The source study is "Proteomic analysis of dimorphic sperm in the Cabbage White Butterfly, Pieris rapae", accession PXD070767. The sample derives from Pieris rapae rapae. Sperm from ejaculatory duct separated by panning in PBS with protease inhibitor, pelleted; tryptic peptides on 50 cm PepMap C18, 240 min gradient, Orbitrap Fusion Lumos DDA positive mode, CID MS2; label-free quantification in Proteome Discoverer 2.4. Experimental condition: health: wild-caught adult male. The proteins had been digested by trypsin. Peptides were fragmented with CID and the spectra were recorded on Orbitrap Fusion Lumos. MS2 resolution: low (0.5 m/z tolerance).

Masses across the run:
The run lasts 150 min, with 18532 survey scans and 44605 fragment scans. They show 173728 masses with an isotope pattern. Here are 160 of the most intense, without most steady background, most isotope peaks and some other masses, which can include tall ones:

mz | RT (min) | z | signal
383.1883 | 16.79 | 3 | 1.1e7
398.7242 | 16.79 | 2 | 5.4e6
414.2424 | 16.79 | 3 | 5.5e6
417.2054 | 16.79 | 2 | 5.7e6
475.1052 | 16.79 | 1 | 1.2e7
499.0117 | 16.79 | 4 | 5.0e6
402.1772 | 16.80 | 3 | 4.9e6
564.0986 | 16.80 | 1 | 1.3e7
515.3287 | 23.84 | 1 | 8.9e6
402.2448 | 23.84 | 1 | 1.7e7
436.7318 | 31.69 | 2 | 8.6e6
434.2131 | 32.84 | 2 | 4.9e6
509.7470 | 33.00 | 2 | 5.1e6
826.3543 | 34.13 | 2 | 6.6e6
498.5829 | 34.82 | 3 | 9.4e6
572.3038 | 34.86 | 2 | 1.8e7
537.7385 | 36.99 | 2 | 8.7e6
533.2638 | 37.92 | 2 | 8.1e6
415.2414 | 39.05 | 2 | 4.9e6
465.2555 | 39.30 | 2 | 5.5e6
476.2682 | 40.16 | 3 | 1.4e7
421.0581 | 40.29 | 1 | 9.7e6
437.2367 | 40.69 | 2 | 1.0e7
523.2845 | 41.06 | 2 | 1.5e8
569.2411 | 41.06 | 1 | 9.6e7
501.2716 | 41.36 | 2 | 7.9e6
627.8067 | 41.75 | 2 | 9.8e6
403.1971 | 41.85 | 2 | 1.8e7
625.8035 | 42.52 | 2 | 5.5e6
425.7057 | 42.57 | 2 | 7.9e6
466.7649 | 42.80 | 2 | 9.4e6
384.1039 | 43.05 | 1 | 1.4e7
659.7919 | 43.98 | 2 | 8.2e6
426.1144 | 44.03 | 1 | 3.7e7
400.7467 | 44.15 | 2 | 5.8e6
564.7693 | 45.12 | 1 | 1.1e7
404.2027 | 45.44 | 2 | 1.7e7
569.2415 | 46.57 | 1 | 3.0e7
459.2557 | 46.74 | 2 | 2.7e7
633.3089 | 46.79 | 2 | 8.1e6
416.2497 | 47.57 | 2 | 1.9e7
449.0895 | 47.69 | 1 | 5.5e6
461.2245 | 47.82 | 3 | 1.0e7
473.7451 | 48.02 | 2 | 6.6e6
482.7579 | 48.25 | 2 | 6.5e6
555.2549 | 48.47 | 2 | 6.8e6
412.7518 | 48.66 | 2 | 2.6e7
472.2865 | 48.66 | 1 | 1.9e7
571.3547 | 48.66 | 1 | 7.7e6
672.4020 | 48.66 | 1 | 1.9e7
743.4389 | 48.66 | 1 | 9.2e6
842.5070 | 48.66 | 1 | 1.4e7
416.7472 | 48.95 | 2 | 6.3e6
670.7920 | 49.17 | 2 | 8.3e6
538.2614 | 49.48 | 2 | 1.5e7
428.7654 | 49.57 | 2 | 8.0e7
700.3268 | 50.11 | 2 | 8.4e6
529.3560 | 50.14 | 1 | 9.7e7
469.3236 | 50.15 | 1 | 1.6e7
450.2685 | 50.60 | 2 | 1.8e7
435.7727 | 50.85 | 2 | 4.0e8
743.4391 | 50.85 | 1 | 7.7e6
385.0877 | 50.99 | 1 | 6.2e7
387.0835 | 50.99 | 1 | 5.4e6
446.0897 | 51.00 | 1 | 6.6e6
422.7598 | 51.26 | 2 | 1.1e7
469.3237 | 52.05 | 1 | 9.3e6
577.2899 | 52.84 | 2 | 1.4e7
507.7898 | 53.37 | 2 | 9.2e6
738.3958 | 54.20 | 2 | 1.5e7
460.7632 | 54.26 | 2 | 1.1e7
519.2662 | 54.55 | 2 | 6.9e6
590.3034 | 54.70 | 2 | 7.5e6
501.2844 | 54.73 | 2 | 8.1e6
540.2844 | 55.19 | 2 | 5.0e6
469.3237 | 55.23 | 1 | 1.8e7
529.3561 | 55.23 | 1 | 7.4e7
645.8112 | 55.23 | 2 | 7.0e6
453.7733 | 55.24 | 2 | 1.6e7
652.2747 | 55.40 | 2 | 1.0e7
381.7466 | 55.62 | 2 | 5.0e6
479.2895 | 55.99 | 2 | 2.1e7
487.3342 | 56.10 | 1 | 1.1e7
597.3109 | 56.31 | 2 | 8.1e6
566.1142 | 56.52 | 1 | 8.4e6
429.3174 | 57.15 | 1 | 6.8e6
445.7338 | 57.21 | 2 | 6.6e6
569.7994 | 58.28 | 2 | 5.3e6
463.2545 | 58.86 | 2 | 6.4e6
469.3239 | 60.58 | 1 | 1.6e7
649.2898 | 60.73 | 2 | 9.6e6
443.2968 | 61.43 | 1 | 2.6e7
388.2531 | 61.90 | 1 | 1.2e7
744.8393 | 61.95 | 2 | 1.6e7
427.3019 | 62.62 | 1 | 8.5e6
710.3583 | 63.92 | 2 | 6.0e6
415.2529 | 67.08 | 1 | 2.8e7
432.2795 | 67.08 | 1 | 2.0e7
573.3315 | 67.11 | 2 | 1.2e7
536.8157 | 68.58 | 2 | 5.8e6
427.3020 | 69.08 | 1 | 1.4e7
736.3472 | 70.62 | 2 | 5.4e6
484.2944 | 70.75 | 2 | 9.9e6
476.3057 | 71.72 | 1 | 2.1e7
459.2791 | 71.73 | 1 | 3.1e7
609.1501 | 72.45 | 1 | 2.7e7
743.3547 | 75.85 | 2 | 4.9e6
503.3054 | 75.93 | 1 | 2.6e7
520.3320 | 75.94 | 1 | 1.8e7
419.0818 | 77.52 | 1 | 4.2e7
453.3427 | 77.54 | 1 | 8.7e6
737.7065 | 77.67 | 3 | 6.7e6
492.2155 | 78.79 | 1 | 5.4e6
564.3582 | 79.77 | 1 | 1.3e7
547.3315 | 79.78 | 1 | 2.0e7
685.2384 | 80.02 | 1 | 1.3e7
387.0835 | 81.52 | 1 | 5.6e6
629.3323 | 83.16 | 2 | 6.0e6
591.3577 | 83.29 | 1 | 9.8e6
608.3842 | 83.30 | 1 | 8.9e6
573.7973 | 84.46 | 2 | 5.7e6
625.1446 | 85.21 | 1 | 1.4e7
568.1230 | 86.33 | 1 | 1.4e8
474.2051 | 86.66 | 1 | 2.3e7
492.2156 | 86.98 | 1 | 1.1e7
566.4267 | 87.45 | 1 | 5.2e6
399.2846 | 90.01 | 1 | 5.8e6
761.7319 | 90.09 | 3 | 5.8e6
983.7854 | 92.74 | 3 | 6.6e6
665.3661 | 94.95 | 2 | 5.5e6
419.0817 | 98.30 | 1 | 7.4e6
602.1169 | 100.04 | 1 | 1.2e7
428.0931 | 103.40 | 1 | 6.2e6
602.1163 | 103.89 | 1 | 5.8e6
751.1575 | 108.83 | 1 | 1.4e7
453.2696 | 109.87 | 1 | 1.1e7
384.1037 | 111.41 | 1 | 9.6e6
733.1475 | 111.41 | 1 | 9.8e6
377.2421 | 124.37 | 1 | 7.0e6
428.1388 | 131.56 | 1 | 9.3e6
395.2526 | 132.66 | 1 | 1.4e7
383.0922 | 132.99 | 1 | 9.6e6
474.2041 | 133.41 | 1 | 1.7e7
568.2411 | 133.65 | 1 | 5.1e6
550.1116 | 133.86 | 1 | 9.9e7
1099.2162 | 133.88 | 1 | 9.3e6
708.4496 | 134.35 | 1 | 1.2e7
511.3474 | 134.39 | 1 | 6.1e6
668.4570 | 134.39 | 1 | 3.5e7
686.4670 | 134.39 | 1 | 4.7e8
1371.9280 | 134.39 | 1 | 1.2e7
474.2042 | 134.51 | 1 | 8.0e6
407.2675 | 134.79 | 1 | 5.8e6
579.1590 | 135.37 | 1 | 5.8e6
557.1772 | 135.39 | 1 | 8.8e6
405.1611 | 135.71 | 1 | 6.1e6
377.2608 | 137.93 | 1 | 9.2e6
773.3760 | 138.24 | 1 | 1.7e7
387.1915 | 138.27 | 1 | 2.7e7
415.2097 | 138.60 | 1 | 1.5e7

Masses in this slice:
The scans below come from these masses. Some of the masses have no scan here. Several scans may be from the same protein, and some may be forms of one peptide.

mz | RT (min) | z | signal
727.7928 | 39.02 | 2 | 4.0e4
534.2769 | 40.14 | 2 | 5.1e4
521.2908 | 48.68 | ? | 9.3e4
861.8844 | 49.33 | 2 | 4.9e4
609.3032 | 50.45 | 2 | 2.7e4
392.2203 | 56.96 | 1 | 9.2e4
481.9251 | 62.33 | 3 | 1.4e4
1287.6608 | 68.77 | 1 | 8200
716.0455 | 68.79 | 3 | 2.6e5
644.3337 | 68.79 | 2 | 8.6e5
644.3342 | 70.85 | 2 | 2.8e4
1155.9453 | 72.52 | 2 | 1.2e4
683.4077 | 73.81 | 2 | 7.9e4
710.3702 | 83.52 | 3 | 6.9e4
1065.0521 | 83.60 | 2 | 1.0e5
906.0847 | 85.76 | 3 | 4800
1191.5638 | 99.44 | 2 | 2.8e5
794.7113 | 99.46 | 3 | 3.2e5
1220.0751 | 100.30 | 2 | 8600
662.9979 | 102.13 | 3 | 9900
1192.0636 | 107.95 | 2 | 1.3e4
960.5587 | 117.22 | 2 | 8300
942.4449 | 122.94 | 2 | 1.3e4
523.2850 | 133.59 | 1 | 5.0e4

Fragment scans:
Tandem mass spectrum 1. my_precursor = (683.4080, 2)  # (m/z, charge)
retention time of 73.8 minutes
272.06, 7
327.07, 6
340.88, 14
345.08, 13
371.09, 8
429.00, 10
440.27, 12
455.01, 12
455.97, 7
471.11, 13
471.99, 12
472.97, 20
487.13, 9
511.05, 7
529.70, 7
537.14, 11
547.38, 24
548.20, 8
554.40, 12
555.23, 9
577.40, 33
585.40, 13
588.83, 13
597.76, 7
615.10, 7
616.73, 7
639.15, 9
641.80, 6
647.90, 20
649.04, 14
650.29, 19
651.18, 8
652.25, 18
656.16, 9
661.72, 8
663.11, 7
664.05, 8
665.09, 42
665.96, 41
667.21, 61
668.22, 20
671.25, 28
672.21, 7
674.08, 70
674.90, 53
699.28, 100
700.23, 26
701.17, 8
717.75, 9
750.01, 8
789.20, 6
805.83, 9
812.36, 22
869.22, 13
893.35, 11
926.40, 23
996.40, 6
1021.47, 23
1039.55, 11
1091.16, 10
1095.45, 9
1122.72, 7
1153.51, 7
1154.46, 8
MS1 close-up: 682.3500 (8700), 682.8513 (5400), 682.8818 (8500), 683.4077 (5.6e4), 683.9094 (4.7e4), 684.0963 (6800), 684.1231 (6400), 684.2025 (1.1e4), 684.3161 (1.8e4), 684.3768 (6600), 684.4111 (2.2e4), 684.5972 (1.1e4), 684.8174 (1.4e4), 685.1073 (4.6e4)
Ranking:
1. LVNLNIPSGITPK [very high]
From: Beta-hexosaminidase (PIBRA_LOCUS13295, A0A9P0XKF9, Pieris brassicae)
Matched peaks: 345.08 (y(3)) | 440.27 (b(4)) | 537.14 (b(5)-NH3) | 577.40 (y(11)²⁺) | 650.29 (b(6)-NH3) | 651.18 (b(6)-NH3 13C) | 667.21 (b(6)) | 668.22 (b(6) 13C) | 674.08 (parent-H2O²⁺) | 699.28 (y(7)) | 700.23 (y(7) 13C) | 812.36 (y(8)) | 926.40 (y(9)) | 1021.47 (b(10)) | 1039.55 (y(10)) | 1122.72 (b(11)) | 1153.51 (y(11))

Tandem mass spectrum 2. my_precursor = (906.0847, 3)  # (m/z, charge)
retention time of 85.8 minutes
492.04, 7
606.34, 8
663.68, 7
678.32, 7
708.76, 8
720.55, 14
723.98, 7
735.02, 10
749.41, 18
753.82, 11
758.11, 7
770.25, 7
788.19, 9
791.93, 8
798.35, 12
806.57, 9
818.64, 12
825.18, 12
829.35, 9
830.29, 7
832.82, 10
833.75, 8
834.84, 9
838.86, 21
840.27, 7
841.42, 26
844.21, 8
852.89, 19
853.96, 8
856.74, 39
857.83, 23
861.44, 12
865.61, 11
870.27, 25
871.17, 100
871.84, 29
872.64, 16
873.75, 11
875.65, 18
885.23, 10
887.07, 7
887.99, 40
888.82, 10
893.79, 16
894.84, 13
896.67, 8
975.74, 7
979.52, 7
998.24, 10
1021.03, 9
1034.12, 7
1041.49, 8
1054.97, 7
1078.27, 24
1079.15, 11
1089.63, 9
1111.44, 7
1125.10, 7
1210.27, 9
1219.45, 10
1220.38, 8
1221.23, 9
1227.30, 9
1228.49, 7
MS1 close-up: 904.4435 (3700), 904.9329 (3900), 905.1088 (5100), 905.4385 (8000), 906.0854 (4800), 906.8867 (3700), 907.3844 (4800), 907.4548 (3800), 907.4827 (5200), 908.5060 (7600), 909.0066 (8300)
Ranking:
1. YSDQILGGEAALWSEQSDSSTLDSR picked at isotope +1 [low]
From: Beta-hexosaminidase (PIBRA_LOCUS13295, A0A9P0XKF9, Pieris brassicae), if the peptide is right
Matched peaks: 678.32 (y(6)) | 720.55 (b(6)) | 749.41 (y(13)²⁺ or a(7)) | 841.42 (y(15)²⁺) | 1054.97 (y(20)²⁺) | 1111.44 (y(21)²⁺)

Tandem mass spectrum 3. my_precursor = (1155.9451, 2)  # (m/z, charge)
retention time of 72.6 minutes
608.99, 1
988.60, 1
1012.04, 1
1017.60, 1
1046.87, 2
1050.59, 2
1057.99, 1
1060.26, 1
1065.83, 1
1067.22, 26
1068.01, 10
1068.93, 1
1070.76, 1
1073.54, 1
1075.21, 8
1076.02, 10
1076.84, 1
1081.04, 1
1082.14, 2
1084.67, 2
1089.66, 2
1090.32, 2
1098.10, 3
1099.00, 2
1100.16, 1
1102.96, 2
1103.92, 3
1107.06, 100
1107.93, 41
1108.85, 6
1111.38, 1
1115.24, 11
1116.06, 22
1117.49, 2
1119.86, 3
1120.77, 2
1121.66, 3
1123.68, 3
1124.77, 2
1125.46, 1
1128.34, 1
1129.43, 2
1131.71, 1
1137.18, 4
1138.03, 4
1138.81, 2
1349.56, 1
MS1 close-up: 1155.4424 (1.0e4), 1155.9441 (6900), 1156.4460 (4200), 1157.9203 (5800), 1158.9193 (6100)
Ranking: not identified

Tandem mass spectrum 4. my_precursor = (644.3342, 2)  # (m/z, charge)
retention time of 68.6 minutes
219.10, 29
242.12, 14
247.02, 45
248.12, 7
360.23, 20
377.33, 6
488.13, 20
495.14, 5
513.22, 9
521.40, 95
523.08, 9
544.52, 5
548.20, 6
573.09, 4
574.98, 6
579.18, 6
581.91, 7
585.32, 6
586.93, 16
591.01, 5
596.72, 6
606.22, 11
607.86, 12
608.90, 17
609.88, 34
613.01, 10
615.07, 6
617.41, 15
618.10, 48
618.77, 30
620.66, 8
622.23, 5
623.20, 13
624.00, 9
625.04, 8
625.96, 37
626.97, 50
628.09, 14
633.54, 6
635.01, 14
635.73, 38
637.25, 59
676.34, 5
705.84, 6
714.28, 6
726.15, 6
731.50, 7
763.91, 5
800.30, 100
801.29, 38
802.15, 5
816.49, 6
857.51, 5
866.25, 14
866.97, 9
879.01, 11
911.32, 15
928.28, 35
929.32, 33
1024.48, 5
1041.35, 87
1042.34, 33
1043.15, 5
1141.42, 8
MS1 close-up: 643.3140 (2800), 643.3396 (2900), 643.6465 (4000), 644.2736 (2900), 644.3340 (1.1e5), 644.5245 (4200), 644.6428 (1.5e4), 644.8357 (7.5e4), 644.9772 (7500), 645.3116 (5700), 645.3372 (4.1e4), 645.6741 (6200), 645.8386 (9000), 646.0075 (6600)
Ranking:
1. FVLQYPYTEK [very high]
From: Uncharacterized protein (PIBRA_LOCUS13192, A0A9P0XIB8, Pieris brassicae)
Matched peaks: 219.10 (a(2)) | 247.02 (b(2)) | 360.23 (b(3)) | 488.13 (b(4)) | 521.40 (y(8)²⁺) | 523.08 (y(4)-NH3) | 623.20 (a(5)) | 635.01 (parent-H2O²⁺) | 637.25 (y(5)) | 800.30 (y(6)) | 801.29 (y(6) 13C) | 911.32 (b(7)) | 928.28 (y(7)) | 1024.48 (y(8)-NH3) | 1041.35 (y(8)) | 1042.34 (y(8) 13C) | 1141.42 (b(9))

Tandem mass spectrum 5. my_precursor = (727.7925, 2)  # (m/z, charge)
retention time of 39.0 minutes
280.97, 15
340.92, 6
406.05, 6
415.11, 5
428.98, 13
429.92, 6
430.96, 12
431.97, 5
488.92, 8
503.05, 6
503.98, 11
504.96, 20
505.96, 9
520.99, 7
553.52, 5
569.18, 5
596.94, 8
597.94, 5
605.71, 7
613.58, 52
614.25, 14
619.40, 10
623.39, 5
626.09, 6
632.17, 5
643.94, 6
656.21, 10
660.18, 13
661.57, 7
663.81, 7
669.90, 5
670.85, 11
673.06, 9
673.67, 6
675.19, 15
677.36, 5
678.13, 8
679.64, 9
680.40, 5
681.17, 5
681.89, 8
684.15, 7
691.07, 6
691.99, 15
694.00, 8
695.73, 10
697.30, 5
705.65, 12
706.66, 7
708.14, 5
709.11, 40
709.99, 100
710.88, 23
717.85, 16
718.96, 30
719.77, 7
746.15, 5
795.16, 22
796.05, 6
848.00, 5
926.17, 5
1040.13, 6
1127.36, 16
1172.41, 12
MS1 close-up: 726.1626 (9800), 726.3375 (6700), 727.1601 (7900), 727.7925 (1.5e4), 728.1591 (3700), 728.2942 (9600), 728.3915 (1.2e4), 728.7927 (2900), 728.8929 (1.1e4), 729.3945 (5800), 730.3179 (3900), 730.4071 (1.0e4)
Ranking:
1. VEVSNMNC(+57.02)DC(+57.02)AR [very high]
From: Thyroglobulin type-1 domain-containing protein (PMACD_LOCUS7784, A0A821SH09, Pieris macdunnoughi)
Matched peaks: 406.05 (y(3)) | 415.11 (b(4)) | 503.05 (y(4)-H2O) | 503.98 (y(4)-NH3) | 613.58 (y(10)²⁺) | 632.17 (a(6)) | 660.18 (b(6)) | 678.13 (y(11)²⁺) | 718.96 (parent-H2O²⁺) | 795.16 (y(6)) | 796.05 (y(6) 13C) | 926.17 (y(7)) | 1127.36 (y(9))

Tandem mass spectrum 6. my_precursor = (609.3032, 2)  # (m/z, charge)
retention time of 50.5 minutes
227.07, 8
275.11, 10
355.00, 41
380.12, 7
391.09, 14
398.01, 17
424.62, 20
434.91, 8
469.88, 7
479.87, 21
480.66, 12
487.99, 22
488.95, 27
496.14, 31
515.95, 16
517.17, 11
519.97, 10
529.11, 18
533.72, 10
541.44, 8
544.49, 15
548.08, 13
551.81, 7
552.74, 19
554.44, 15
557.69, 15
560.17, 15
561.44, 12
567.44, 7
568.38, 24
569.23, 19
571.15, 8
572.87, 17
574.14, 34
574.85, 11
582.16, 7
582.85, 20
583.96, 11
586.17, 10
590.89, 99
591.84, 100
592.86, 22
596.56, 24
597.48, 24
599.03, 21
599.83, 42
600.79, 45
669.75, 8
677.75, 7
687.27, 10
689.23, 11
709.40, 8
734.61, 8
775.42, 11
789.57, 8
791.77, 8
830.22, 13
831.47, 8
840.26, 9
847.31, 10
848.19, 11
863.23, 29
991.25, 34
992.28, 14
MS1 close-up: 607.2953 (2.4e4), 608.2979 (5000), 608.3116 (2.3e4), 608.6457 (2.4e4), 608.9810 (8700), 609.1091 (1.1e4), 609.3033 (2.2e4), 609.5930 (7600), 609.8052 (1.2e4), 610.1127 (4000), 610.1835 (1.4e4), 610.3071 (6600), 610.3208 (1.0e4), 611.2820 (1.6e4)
Ranking:
1. LIQDDLESER [low]
From: Paramyosin, long form (A0A220K8I6, Pieris rapae), if the peptide is right
Matched peaks: 227.07 (b(2)) | 355.00 (b(3)) | 391.09 (y(3)) | 496.14 (y(8)²⁺) | 519.97 (y(4)) | 552.74 (y(9)²⁺) | 599.83 (parent-H2O²⁺) | 863.23 (y(7)) | 991.25 (y(8)) | 992.28 (y(8) 13C)

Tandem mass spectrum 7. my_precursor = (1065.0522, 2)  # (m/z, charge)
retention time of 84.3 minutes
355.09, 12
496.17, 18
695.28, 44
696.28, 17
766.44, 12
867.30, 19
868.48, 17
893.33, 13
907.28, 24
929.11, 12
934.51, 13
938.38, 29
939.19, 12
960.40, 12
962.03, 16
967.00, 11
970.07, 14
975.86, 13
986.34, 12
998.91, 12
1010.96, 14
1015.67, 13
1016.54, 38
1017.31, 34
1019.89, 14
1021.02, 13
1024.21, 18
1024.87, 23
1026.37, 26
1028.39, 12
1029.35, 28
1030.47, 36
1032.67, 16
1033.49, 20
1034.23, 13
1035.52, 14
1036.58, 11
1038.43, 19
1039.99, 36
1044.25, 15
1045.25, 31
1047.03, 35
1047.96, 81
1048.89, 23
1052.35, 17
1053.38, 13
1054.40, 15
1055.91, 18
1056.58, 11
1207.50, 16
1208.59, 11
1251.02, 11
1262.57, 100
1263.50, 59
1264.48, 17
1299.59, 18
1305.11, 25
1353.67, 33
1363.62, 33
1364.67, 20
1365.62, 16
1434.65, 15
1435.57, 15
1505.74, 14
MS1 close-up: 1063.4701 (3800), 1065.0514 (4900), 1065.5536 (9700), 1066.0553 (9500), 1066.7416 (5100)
Ranking:
1. (-17.03)-QSALLQAATPINPSDDVIHR [high]
From: Uncharacterized protein (PIBRA_LOCUS13192, A0A9P0XIB8, Pieris brassicae)
Matched peaks: 355.09 (a(4)) | 496.17 (b(5)) | 695.28 (b(7)) | 696.28 (b(7) 13C) | 766.44 (b(8)) | 867.30 (b(9)) | 938.38 (y(8)) | 939.19 (y(8) 13C) | 1052.35 (y(9)) | 1053.38 (y(9) 13C) | 1055.91 (parent-H2O²⁺) | 1262.57 (y(11)) | 1263.50 (y(11) 13C) | 1363.62 (y(12)) | 1364.67 (y(12) 13C) | 1434.65 (y(13)) | 1435.57 (y(13) 13C) | 1505.74 (y(14))

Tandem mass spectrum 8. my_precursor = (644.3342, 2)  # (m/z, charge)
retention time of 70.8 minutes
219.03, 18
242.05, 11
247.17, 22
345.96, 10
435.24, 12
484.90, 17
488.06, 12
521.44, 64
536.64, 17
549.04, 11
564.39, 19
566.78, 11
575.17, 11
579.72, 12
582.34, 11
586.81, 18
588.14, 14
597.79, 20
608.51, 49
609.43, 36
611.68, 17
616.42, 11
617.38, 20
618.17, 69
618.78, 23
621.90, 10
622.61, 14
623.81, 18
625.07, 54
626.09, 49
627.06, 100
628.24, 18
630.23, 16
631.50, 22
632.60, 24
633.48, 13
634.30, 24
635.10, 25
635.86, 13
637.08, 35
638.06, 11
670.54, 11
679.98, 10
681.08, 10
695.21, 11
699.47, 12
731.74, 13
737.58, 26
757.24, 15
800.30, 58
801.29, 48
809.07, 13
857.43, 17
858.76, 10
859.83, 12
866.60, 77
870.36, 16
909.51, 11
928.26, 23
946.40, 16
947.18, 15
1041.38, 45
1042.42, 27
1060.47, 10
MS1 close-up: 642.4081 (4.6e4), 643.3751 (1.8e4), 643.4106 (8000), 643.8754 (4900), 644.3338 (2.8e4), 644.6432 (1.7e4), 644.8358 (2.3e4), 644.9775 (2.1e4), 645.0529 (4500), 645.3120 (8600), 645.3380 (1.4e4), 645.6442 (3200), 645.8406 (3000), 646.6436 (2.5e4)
Same precursor as scan 4, but 2 min later. Shared peaks include that scan's b(2), b(4), y(5), y(6), y(7), y(8) and y(8)²⁺.
Ranking:
1. FVLQYPYTEK [high]
From: Uncharacterized protein (PIBRA_LOCUS13192, A0A9P0XIB8, Pieris brassicae)
Matched peaks: 219.03 (a(2)) | 247.17 (b(2)) | 488.06 (b(4)) | 521.44 (y(8)²⁺) | 634.30 (b(5)-NH3) | 635.10 (parent-H2O²⁺) | 637.08 (y(5)) | 638.06 (y(5) 13C) | 800.30 (y(6)) | 928.26 (y(7)) | 1041.38 (y(8)) | 1042.42 (y(8) 13C)

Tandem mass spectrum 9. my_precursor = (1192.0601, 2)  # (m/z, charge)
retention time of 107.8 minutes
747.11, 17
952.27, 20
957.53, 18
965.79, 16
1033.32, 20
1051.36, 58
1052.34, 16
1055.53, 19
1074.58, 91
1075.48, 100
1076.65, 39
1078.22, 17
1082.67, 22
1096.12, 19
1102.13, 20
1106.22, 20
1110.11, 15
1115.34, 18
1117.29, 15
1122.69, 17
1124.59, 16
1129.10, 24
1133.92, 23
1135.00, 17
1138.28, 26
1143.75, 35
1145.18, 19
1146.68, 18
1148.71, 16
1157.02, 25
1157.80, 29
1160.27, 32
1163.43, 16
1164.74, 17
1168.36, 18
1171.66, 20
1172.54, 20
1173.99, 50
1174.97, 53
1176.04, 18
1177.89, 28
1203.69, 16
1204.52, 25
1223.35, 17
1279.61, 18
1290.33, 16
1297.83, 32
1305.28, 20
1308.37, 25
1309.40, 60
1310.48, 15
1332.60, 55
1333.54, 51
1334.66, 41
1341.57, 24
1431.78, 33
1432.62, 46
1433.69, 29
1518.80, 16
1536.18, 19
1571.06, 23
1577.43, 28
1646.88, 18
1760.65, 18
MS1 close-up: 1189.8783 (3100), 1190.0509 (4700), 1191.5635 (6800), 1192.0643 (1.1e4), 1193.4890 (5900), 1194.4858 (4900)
Ranking:
1. TGDYWN(+0.98)DVVEEPVNTDLFLR [moderate]
From: a variant or close relative of Uncharacterized protein (PIBRA_LOCUS13192, A0A9P0XIB8, Pieris brassicae), if the peptide is right
Matched peaks: 952.27 (b(8)) | 1033.32 (b(9)-H2O) | 1051.36 (b(9)) | 1052.34 (b(9) 13C) | 1055.53 (y(17)²⁺) | 1074.58 (y(9)) | 1163.43 (b(10)-NH3) | 1203.69 (y(10)) | 1309.40 (b(11)) | 1310.48 (b(11) 13C) | 1332.60 (y(11)) | 1333.54 (y(11) 13C) | 1431.78 (y(12)) | 1760.65 (y(15))

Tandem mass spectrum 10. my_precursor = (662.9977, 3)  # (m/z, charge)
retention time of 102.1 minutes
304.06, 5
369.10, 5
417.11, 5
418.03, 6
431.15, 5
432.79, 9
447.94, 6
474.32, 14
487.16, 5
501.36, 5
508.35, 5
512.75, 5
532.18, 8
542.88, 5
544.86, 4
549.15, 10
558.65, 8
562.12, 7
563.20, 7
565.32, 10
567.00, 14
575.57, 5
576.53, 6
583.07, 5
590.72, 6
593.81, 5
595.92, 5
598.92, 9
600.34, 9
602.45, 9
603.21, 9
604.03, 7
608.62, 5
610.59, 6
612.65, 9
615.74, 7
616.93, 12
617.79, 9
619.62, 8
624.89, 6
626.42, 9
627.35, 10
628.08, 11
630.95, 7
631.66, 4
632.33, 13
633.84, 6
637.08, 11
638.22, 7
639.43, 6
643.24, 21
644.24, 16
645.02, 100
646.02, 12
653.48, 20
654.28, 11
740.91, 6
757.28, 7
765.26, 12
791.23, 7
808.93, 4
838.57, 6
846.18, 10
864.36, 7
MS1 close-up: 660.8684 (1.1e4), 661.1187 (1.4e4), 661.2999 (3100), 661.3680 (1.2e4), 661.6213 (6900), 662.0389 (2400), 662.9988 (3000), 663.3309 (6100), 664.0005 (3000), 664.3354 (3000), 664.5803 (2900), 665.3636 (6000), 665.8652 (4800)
Ranking:
1. IYTSEMIADVVQYGLER [high]
From: a variant or close relative of Beta-hexosaminidase (PIBRA_LOCUS13295, A0A9P0XKF9, Pieris brassicae)
Matched peaks: 304.06 (y(2)) | 417.11 (y(3)) | 432.79 (y(7)²⁺) | 474.32 (y(4)) | 637.08 (y(5)) | 765.26 (y(6)) | 864.36 (y(7))

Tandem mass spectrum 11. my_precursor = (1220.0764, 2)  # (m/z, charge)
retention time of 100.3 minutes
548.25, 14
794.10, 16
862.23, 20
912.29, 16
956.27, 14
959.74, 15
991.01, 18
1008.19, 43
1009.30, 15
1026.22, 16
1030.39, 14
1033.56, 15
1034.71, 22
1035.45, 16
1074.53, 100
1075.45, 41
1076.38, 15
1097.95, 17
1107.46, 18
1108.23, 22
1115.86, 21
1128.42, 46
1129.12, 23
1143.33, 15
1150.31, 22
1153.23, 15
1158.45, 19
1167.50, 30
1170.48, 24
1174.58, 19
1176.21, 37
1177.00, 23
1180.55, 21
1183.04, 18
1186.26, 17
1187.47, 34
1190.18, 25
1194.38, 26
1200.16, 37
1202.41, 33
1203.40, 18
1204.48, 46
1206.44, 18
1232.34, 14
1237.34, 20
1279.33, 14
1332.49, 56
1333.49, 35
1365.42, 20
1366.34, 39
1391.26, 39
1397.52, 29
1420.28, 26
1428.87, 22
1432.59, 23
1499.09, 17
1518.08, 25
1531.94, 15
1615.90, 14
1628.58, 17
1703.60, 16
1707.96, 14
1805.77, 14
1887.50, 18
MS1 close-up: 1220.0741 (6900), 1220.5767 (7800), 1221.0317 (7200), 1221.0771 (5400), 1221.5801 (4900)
Ranking:
1. (+57.02)-TGDYWNDVVEEPVNTDLFLR [low]
From: a variant or close relative of Uncharacterized protein (PIBRA_LOCUS13192, A0A9P0XIB8, Pieris brassicae), if the peptide is right
Matched peaks: 548.25 (y(4)) | 794.10 (b(6)) | 1008.19 (b(8)) | 1009.30 (b(8) 13C) | 1074.53 (y(9)) | 1075.45 (y(9) 13C) | 1107.46 (b(9)) | 1332.49 (y(11)) | 1333.49 (y(11) 13C) | 1365.42 (b(11)) | 1628.58 (y(14)-NH3)

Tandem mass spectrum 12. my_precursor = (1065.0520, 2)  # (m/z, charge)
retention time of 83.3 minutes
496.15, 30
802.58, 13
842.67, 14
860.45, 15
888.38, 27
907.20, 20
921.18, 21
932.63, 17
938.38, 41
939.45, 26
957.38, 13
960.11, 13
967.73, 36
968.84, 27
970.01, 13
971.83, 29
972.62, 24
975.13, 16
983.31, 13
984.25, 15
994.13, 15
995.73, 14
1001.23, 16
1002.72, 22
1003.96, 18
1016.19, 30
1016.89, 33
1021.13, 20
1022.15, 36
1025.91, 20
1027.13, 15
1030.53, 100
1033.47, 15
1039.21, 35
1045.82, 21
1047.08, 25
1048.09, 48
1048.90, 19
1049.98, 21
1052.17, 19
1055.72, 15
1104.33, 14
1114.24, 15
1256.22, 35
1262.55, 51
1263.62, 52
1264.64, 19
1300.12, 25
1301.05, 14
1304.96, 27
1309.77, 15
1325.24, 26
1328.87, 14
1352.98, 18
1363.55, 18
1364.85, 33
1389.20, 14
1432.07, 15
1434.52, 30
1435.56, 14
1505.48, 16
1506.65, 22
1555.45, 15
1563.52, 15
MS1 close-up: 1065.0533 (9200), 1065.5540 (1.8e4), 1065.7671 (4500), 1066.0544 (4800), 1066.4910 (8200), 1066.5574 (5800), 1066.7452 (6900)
Same precursor as scan 7. Recurring here: scan 7's b(5), y(8), y(11), y(12) and y(13).
Ranking:
1. (-17.03)-QSALLQAATPINPSDDVIHR [high]
From: Uncharacterized protein (PIBRA_LOCUS13192, A0A9P0XIB8, Pieris brassicae)
Matched peaks: 496.15 (b(5)) | 938.38 (y(8)) | 939.45 (y(8) 13C) | 1262.55 (y(11)) | 1363.55 (y(12)) | 1434.52 (y(13)) | 1435.56 (y(13) 13C)

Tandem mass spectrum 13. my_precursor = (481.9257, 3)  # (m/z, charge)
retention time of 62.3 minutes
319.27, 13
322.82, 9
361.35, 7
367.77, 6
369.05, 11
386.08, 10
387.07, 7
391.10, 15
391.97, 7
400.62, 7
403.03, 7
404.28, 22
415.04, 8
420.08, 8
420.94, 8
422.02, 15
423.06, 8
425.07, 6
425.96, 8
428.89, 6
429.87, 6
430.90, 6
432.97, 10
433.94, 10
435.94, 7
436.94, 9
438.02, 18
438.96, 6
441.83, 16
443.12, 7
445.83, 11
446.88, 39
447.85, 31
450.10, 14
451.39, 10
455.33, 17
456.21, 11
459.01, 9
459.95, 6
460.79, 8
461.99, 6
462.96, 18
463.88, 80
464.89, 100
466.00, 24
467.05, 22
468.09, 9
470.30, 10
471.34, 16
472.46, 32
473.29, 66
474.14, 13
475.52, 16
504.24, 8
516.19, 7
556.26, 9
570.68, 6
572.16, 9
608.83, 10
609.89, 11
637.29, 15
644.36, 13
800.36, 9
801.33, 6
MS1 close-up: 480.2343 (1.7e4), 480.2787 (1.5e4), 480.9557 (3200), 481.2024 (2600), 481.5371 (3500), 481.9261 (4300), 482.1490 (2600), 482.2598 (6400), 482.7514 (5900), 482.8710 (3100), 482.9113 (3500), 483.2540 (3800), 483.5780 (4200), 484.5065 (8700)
Compared with scan 4, this peptide measures about 156.10 Da heavier. Recurring here: that scan's y(5) and y(6). Moved by the same mass: that scan's b(3) to 516.19 (b(4) here).
Ranking:
1. RFVLQYPYTEK [high]
From: Uncharacterized protein (PIBRA_LOCUS13192, A0A9P0XIB8, Pieris brassicae)
Matched peaks: 319.27 (y(5)²⁺) | 322.82 (b(5)²⁺) | 400.62 (y(6)²⁺) | 404.28 (b(6)²⁺) | 464.89 (y(7)²⁺) | 516.19 (b(4)) | 637.29 (y(5)) | 644.36 (b(5) or y(10)²⁺) | 800.36 (y(6))

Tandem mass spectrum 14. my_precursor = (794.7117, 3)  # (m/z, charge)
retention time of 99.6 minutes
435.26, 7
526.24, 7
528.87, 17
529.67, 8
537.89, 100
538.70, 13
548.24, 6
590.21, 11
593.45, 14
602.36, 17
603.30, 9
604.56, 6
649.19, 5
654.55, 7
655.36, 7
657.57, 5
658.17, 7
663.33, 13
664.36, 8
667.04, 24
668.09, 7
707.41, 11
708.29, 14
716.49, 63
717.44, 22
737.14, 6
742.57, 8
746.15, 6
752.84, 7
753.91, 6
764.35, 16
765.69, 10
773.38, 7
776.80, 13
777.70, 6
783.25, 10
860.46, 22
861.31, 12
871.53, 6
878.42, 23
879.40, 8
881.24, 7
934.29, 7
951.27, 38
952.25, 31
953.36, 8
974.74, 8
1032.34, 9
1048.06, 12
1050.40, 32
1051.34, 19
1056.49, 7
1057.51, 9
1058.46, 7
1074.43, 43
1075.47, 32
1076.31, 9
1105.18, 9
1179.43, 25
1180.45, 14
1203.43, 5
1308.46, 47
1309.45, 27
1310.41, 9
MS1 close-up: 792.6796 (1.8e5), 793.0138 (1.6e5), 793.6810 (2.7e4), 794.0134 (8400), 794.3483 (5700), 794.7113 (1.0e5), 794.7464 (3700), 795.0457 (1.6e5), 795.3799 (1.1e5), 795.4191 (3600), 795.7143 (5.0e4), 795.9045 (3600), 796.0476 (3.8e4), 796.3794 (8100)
Ranking:
1. TGDYWNDVVEEPVNTDLFLR [very high]
From: a variant or close relative of Uncharacterized protein (PIBRA_LOCUS13192, A0A9P0XIB8, Pieris brassicae)
Matched peaks: 435.26 (y(3)) | 537.89 (y(9)²⁺) | 548.24 (y(4)) | 590.21 (b(10)²⁺) | 593.45 (y(10)-H2O²⁺) | 602.36 (y(10)²⁺) | 663.33 (y(5)) | 667.04 (y(11)²⁺) | 707.41 (y(12)-H2O²⁺) | 716.49 (y(12)²⁺) | 737.14 (b(6)) | 752.84 (b(13)²⁺) | 764.35 (y(6)) | 860.46 (b(15)²⁺ or y(7)-H2O) | 871.53 (y(15)-H2O²⁺) | 878.42 (y(7)) | 879.40 (y(7) 13C) | 934.29 (b(8)-NH3) | 951.27 (b(8)) | 974.74 (b(17)²⁺) | 1032.34 (b(9)-H2O) | 1048.06 (b(18)²⁺) | 1050.40 (b(9)) | 1051.34 (b(9) 13C) | 1056.49 (y(9)-H2O) | 1057.51 (y(9)-NH3) | 1058.46 (y(9)-NH3 13C) | 1074.43 (y(9)) | 1075.47 (y(9) 13C) | 1179.43 (b(10)) | 1180.45 (b(10) 13C) | 1203.43 (y(10)) | 1308.46 (b(11)) | 1309.45 (b(11) 13C)

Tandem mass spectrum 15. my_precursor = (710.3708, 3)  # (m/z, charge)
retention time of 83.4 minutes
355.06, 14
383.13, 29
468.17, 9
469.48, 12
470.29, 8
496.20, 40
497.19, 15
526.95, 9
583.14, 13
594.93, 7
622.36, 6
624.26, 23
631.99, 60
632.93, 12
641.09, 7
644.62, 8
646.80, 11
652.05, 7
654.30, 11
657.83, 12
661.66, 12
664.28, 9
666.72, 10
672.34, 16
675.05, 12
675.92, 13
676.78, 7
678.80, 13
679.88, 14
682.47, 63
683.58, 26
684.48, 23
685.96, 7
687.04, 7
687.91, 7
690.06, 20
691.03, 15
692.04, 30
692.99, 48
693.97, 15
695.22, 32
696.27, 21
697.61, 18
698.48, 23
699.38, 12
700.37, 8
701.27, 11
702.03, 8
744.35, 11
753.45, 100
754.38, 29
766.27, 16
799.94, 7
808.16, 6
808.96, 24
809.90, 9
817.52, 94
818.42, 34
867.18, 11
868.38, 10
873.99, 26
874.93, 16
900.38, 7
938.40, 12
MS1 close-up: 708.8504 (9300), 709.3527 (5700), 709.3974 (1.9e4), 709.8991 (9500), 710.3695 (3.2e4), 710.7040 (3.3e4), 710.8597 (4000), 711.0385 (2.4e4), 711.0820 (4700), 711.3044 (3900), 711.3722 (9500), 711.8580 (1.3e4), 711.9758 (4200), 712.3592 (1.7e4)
The same neutral mass as scan 7, in a different charge state. Recurring here: that scan's b(5), b(7), b(8) and y(8).
Ranking:
1. (-17.03)-QSALLQAATPINPSDDVIHR [very high]
From: Uncharacterized protein (PIBRA_LOCUS13192, A0A9P0XIB8, Pieris brassicae)
Matched peaks: 383.13 (b(4)) | 468.17 (a(5)) | 496.20 (b(5)) | 497.19 (b(5) 13C) | 583.14 (y(10)²⁺ or y(16)³⁺) | 622.36 (y(5)-NH3) | 624.26 (b(6)) | 631.99 (y(11)²⁺) | 682.47 (y(12)²⁺) | 695.22 (b(7)) | 753.45 (y(14)²⁺) | 766.27 (b(8)) | 817.52 (y(15)²⁺) | 873.99 (y(16)²⁺) | 900.38 (b(18)-H2O²⁺) | 938.40 (y(8))

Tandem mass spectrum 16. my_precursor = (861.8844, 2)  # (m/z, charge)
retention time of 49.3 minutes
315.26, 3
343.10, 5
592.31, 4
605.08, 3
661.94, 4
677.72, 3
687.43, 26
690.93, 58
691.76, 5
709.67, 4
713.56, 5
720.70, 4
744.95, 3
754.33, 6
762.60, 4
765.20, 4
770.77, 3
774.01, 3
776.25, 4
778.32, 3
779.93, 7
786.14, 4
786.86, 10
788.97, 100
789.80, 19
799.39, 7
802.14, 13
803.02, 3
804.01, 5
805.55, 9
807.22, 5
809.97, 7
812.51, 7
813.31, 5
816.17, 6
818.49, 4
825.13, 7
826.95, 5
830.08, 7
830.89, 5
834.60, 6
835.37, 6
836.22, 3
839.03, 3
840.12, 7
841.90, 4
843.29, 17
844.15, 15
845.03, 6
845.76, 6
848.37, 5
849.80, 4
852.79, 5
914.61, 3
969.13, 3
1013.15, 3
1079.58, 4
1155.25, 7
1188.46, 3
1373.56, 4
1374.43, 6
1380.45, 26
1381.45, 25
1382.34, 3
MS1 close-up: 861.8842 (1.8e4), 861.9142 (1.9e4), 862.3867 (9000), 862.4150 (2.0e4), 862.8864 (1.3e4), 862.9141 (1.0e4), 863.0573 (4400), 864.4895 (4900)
Ranking:
1. ATAVPQEDSC(+57.02)EFGSPK [very low]
From: Phosphate carrier protein, mitochondrial (PIBRA_LOCUS10688, A0A9P0XDQ7, Pieris brassicae), if the peptide is right
Matched peaks: 315.26 (a(4)) | 343.10 (b(4)) | 690.93 (y(12)²⁺) | 807.22 (y(7)-NH3) | 1155.25 (y(10)) | 1188.46 (b(11)) | 1374.43 (b(13)-H2O) | 1380.45 (y(12)) | 1381.45 (y(12) 13C)

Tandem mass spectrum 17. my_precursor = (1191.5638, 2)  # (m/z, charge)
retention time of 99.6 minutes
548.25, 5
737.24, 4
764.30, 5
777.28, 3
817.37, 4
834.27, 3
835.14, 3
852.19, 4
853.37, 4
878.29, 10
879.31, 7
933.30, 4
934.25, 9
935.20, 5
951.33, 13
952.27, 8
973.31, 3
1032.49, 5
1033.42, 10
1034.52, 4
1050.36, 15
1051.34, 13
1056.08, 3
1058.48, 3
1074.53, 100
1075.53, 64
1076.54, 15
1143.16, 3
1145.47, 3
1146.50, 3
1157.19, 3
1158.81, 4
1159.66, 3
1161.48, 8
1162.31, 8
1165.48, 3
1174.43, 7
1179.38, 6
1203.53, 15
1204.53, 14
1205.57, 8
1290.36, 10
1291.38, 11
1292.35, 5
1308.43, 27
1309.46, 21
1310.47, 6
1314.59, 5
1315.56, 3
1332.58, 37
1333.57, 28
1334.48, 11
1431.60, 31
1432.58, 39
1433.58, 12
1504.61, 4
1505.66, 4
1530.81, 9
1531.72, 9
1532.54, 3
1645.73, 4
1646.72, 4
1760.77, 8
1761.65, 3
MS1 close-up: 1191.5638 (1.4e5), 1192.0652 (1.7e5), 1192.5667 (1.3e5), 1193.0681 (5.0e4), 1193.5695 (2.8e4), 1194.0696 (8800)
Same neutral mass as scan 14, in a different charge state and at about the same time. Shared peaks include that scan's b(9), b(10), b(11), y(4), y(6), y(7), y(9) and y(10).
Ranking:
1. TGDYWNDVVEEPVNTDLFLR [very high]
From: a variant or close relative of Uncharacterized protein (PIBRA_LOCUS13192, A0A9P0XIB8, Pieris brassicae)
Matched peaks: 548.25 (y(4)) | 737.24 (b(6)) | 764.30 (y(6)) | 834.27 (b(7)-H2O) | 852.19 (b(7)) | 878.29 (y(7)) | 933.30 (b(8)-H2O) | 934.25 (b(8)-NH3) | 935.20 (b(8)-NH3 13C) | 951.33 (b(8)) | 952.27 (b(8) 13C) | 973.31 (y(16)²⁺) | 1032.49 (b(9)-H2O) | 1033.42 (b(9)-NH3) | 1034.52 (b(9)-NH3 13C) | 1050.36 (b(9)) | 1074.53 (y(9)) | 1075.53 (y(9) 13C) | 1161.48 (b(10)-H2O) | 1179.38 (b(10)) | 1203.53 (y(10)) | 1204.53 (y(10) 13C) | 1290.36 (b(11)-H2O) | 1291.38 (b(11)-NH3) | 1292.35 (b(11)-NH3 13C) | 1308.43 (b(11)) | 1309.46 (b(11) 13C) | 1314.59 (y(11)-H2O) | 1332.58 (y(11)) | 1333.57 (y(11) 13C) | 1431.60 (y(12)) | 1504.61 (b(13)) | 1505.66 (b(13) 13C) | 1530.81 (y(13)) | 1531.72 (y(13) 13C) | 1645.73 (y(14)) | 1646.72 (y(14) 13C)

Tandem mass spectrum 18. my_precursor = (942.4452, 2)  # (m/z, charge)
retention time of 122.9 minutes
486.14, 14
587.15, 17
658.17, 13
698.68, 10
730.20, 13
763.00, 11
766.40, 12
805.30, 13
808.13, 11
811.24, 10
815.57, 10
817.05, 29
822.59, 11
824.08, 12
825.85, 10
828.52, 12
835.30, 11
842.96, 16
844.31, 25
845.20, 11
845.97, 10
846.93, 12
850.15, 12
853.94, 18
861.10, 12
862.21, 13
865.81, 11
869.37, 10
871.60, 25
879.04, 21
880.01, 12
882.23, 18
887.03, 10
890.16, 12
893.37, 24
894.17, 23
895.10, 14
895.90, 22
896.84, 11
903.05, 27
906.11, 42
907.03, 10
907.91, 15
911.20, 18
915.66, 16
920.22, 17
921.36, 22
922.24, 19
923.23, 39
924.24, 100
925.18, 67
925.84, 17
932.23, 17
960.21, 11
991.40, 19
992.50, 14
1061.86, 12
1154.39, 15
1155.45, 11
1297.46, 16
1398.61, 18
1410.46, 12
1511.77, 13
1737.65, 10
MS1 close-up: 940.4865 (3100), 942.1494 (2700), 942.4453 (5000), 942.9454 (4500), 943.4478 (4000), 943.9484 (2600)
Ranking:
1. (+42.01)-SDQIDEYFDAALDLVK [very high]
From: Inositol-1-monophosphatase (PMACD_LOCUS15988, A0A821Y4M2, Pieris macdunnoughi)
Matched peaks: 486.14 (b(4)) | 587.15 (y(5)) | 658.17 (y(6)) | 730.20 (b(6)) | 844.31 (y(8)) | 845.20 (y(8) 13C) | 893.37 (b(7)) | 991.40 (y(9)) | 992.50 (y(9) 13C) | 1154.39 (y(10)) | 1297.46 (b(11)) | 1398.61 (y(12)) | 1410.46 (b(12)) | 1511.77 (y(13)) | 1737.65 (b(15))

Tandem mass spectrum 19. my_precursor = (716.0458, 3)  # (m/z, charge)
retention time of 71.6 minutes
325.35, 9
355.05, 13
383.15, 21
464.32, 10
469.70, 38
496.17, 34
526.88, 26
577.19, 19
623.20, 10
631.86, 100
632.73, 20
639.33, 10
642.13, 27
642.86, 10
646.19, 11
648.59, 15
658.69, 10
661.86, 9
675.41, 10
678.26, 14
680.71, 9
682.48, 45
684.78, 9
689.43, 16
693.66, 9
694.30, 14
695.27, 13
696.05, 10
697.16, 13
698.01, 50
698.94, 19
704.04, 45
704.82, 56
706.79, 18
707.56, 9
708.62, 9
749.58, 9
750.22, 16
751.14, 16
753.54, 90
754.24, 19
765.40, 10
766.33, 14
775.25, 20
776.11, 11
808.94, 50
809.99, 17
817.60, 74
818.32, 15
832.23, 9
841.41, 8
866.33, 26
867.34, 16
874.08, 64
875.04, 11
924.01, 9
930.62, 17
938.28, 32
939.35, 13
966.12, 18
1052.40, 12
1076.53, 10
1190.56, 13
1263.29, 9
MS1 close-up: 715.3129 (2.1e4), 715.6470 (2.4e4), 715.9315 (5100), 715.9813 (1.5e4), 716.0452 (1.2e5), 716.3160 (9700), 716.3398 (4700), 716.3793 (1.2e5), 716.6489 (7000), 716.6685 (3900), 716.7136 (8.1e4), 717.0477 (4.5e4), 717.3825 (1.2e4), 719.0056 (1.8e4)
Relative to scan 15, the neutral mass is about 17.03 Da heavier. Shared peaks include scan 15's y(8), y(11)²⁺, y(12)²⁺, y(14)²⁺, y(15)²⁺ and y(16)²⁺.
Ranking:
1. QSALLQAATPINPSDDVIHR [very high]
From: Uncharacterized protein (PIBRA_LOCUS13192, A0A9P0XIB8, Pieris brassicae)
Matched peaks: 469.70 (y(8)²⁺) | 526.88 (y(9)²⁺) | 631.86 (y(11)²⁺) | 639.33 (y(5)) | 682.48 (y(12)²⁺) | 694.30 (b(7)-H2O) | 697.16 (b(14)²⁺) | 753.54 (y(14)²⁺) | 754.24 (y(6)) | 765.40 (b(8)-H2O) | 766.33 (b(8)-NH3) | 817.60 (y(15)²⁺) | 841.41 (y(7)) | 874.08 (y(16)²⁺) | 930.62 (y(17)²⁺) | 938.28 (y(8)) | 939.35 (y(8) 13C) | 966.12 (y(18)²⁺) | 1052.40 (y(9))

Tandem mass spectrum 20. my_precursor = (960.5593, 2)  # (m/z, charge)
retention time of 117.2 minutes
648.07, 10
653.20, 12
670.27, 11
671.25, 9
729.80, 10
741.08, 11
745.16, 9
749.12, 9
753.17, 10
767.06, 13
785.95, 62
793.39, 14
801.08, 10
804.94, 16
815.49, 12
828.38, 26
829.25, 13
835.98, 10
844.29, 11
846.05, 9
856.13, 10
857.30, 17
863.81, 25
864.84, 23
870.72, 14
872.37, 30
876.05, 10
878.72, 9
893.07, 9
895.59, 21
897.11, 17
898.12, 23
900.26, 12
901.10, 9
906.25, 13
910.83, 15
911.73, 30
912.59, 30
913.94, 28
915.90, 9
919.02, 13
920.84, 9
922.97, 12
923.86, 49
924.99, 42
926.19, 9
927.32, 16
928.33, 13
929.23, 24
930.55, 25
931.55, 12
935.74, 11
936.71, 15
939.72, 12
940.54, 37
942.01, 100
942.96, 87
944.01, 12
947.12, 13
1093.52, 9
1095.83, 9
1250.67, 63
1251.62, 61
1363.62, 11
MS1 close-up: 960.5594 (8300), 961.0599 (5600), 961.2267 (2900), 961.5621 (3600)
Ranking:
1. VTDLGAIPLLVGLLSDPAR [high]
From: Armadillo repeat-containing protein gudu (PIBRA_LOCUS12891, A0A9P0XJC6, Pieris brassicae)
Matched peaks: 670.27 (b(7)) | 828.38 (y(8)) | 829.25 (y(8) 13C) | 927.32 (y(9)) | 1250.67 (y(12)) | 1251.62 (y(12) 13C) | 1363.62 (y(13))

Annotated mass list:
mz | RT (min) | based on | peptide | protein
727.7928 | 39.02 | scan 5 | VEVSNMNC(+57.02)DC(+57.02)AR | Thyroglobulin type-1 domain-containing protein (A0A821SH09)
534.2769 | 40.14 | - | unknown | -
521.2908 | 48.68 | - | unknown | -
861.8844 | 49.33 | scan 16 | ATAVPQEDSC(+57.02)EFGSPK (only a guess) | Phosphate carrier protein, mitochondrial (A0A9P0XDQ7), if the peptide is right
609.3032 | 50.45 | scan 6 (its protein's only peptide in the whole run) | LIQDDLESER (uncertain) | Paramyosin, long form (A0A220K8I6), if the peptide is right (rests on one peptide)
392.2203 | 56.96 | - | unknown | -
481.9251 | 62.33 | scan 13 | RFVLQYPYTEK | Uncharacterized protein (A0A9P0XIB8)
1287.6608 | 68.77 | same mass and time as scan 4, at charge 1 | FVLQYPYTEK | Uncharacterized protein (A0A9P0XIB8)
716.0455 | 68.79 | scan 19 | QSALLQAATPINPSDDVIHR | Uncharacterized protein (A0A9P0XIB8)
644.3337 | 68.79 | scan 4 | FVLQYPYTEK | Uncharacterized protein (A0A9P0XIB8)
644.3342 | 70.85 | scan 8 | FVLQYPYTEK | Uncharacterized protein (A0A9P0XIB8)
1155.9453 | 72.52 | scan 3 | unknown | -
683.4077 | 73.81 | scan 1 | LVNLNIPSGITPK | Beta-hexosaminidase (A0A9P0XKF9)
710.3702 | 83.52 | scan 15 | (-17.03)-QSALLQAATPINPSDDVIHR | Uncharacterized protein (A0A9P0XIB8)
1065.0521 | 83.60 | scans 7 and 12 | (-17.03)-QSALLQAATPINPSDDVIHR | Uncharacterized protein (A0A9P0XIB8)
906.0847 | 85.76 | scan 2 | YSDQILGGEAALWSEQSDSSTLDSR picked at isotope +1 (uncertain) | Beta-hexosaminidase (A0A9P0XKF9), if the peptide is right
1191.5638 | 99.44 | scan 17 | TGDYWNDVVEEPVNTDLFLR | a variant or close relative of Uncharacterized protein (A0A9P0XIB8)
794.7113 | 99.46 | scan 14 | TGDYWNDVVEEPVNTDLFLR | a variant or close relative of Uncharacterized protein (A0A9P0XIB8)
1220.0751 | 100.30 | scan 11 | (+57.02)-TGDYWNDVVEEPVNTDLFLR (only a guess) | a variant or close relative of Uncharacterized protein (A0A9P0XIB8), if the peptide is right
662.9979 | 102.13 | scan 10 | IYTSEMIADVVQYGLER | a variant or close relative of Beta-hexosaminidase (A0A9P0XKF9)
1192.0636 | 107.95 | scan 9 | TGDYWN(+0.98)DVVEEPVNTDLFLR (uncertain) | a variant or close relative of Uncharacterized protein (A0A9P0XIB8), if the peptide is right
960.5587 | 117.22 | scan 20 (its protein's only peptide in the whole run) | VTDLGAIPLLVGLLSDPAR | Armadillo repeat-containing protein gudu (A0A9P0XJC6) (rests on one peptide)
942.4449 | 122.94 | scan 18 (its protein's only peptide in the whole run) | (+42.01)-SDQIDEYFDAALDLVK | Inositol-1-monophosphatase (A0A821Y4M2) (rests on one peptide)
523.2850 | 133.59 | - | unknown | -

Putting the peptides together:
- Scans 1 and 10: 2 peptides of Beta-hexosaminidase (PIBRA_LOCUS13295, A0A9P0XKF9, Pieris brassicae) or of its close relatives. Scan 2 may belong here too.
- Scans 4, 7, 8, 12, 13, 14, 15, 17 and 19: 4 peptides of Uncharacterized protein (PIBRA_LOCUS13192, A0A9P0XIB8, Pieris brassicae) or of its close relatives. Scans 9 and 11 may belong here too.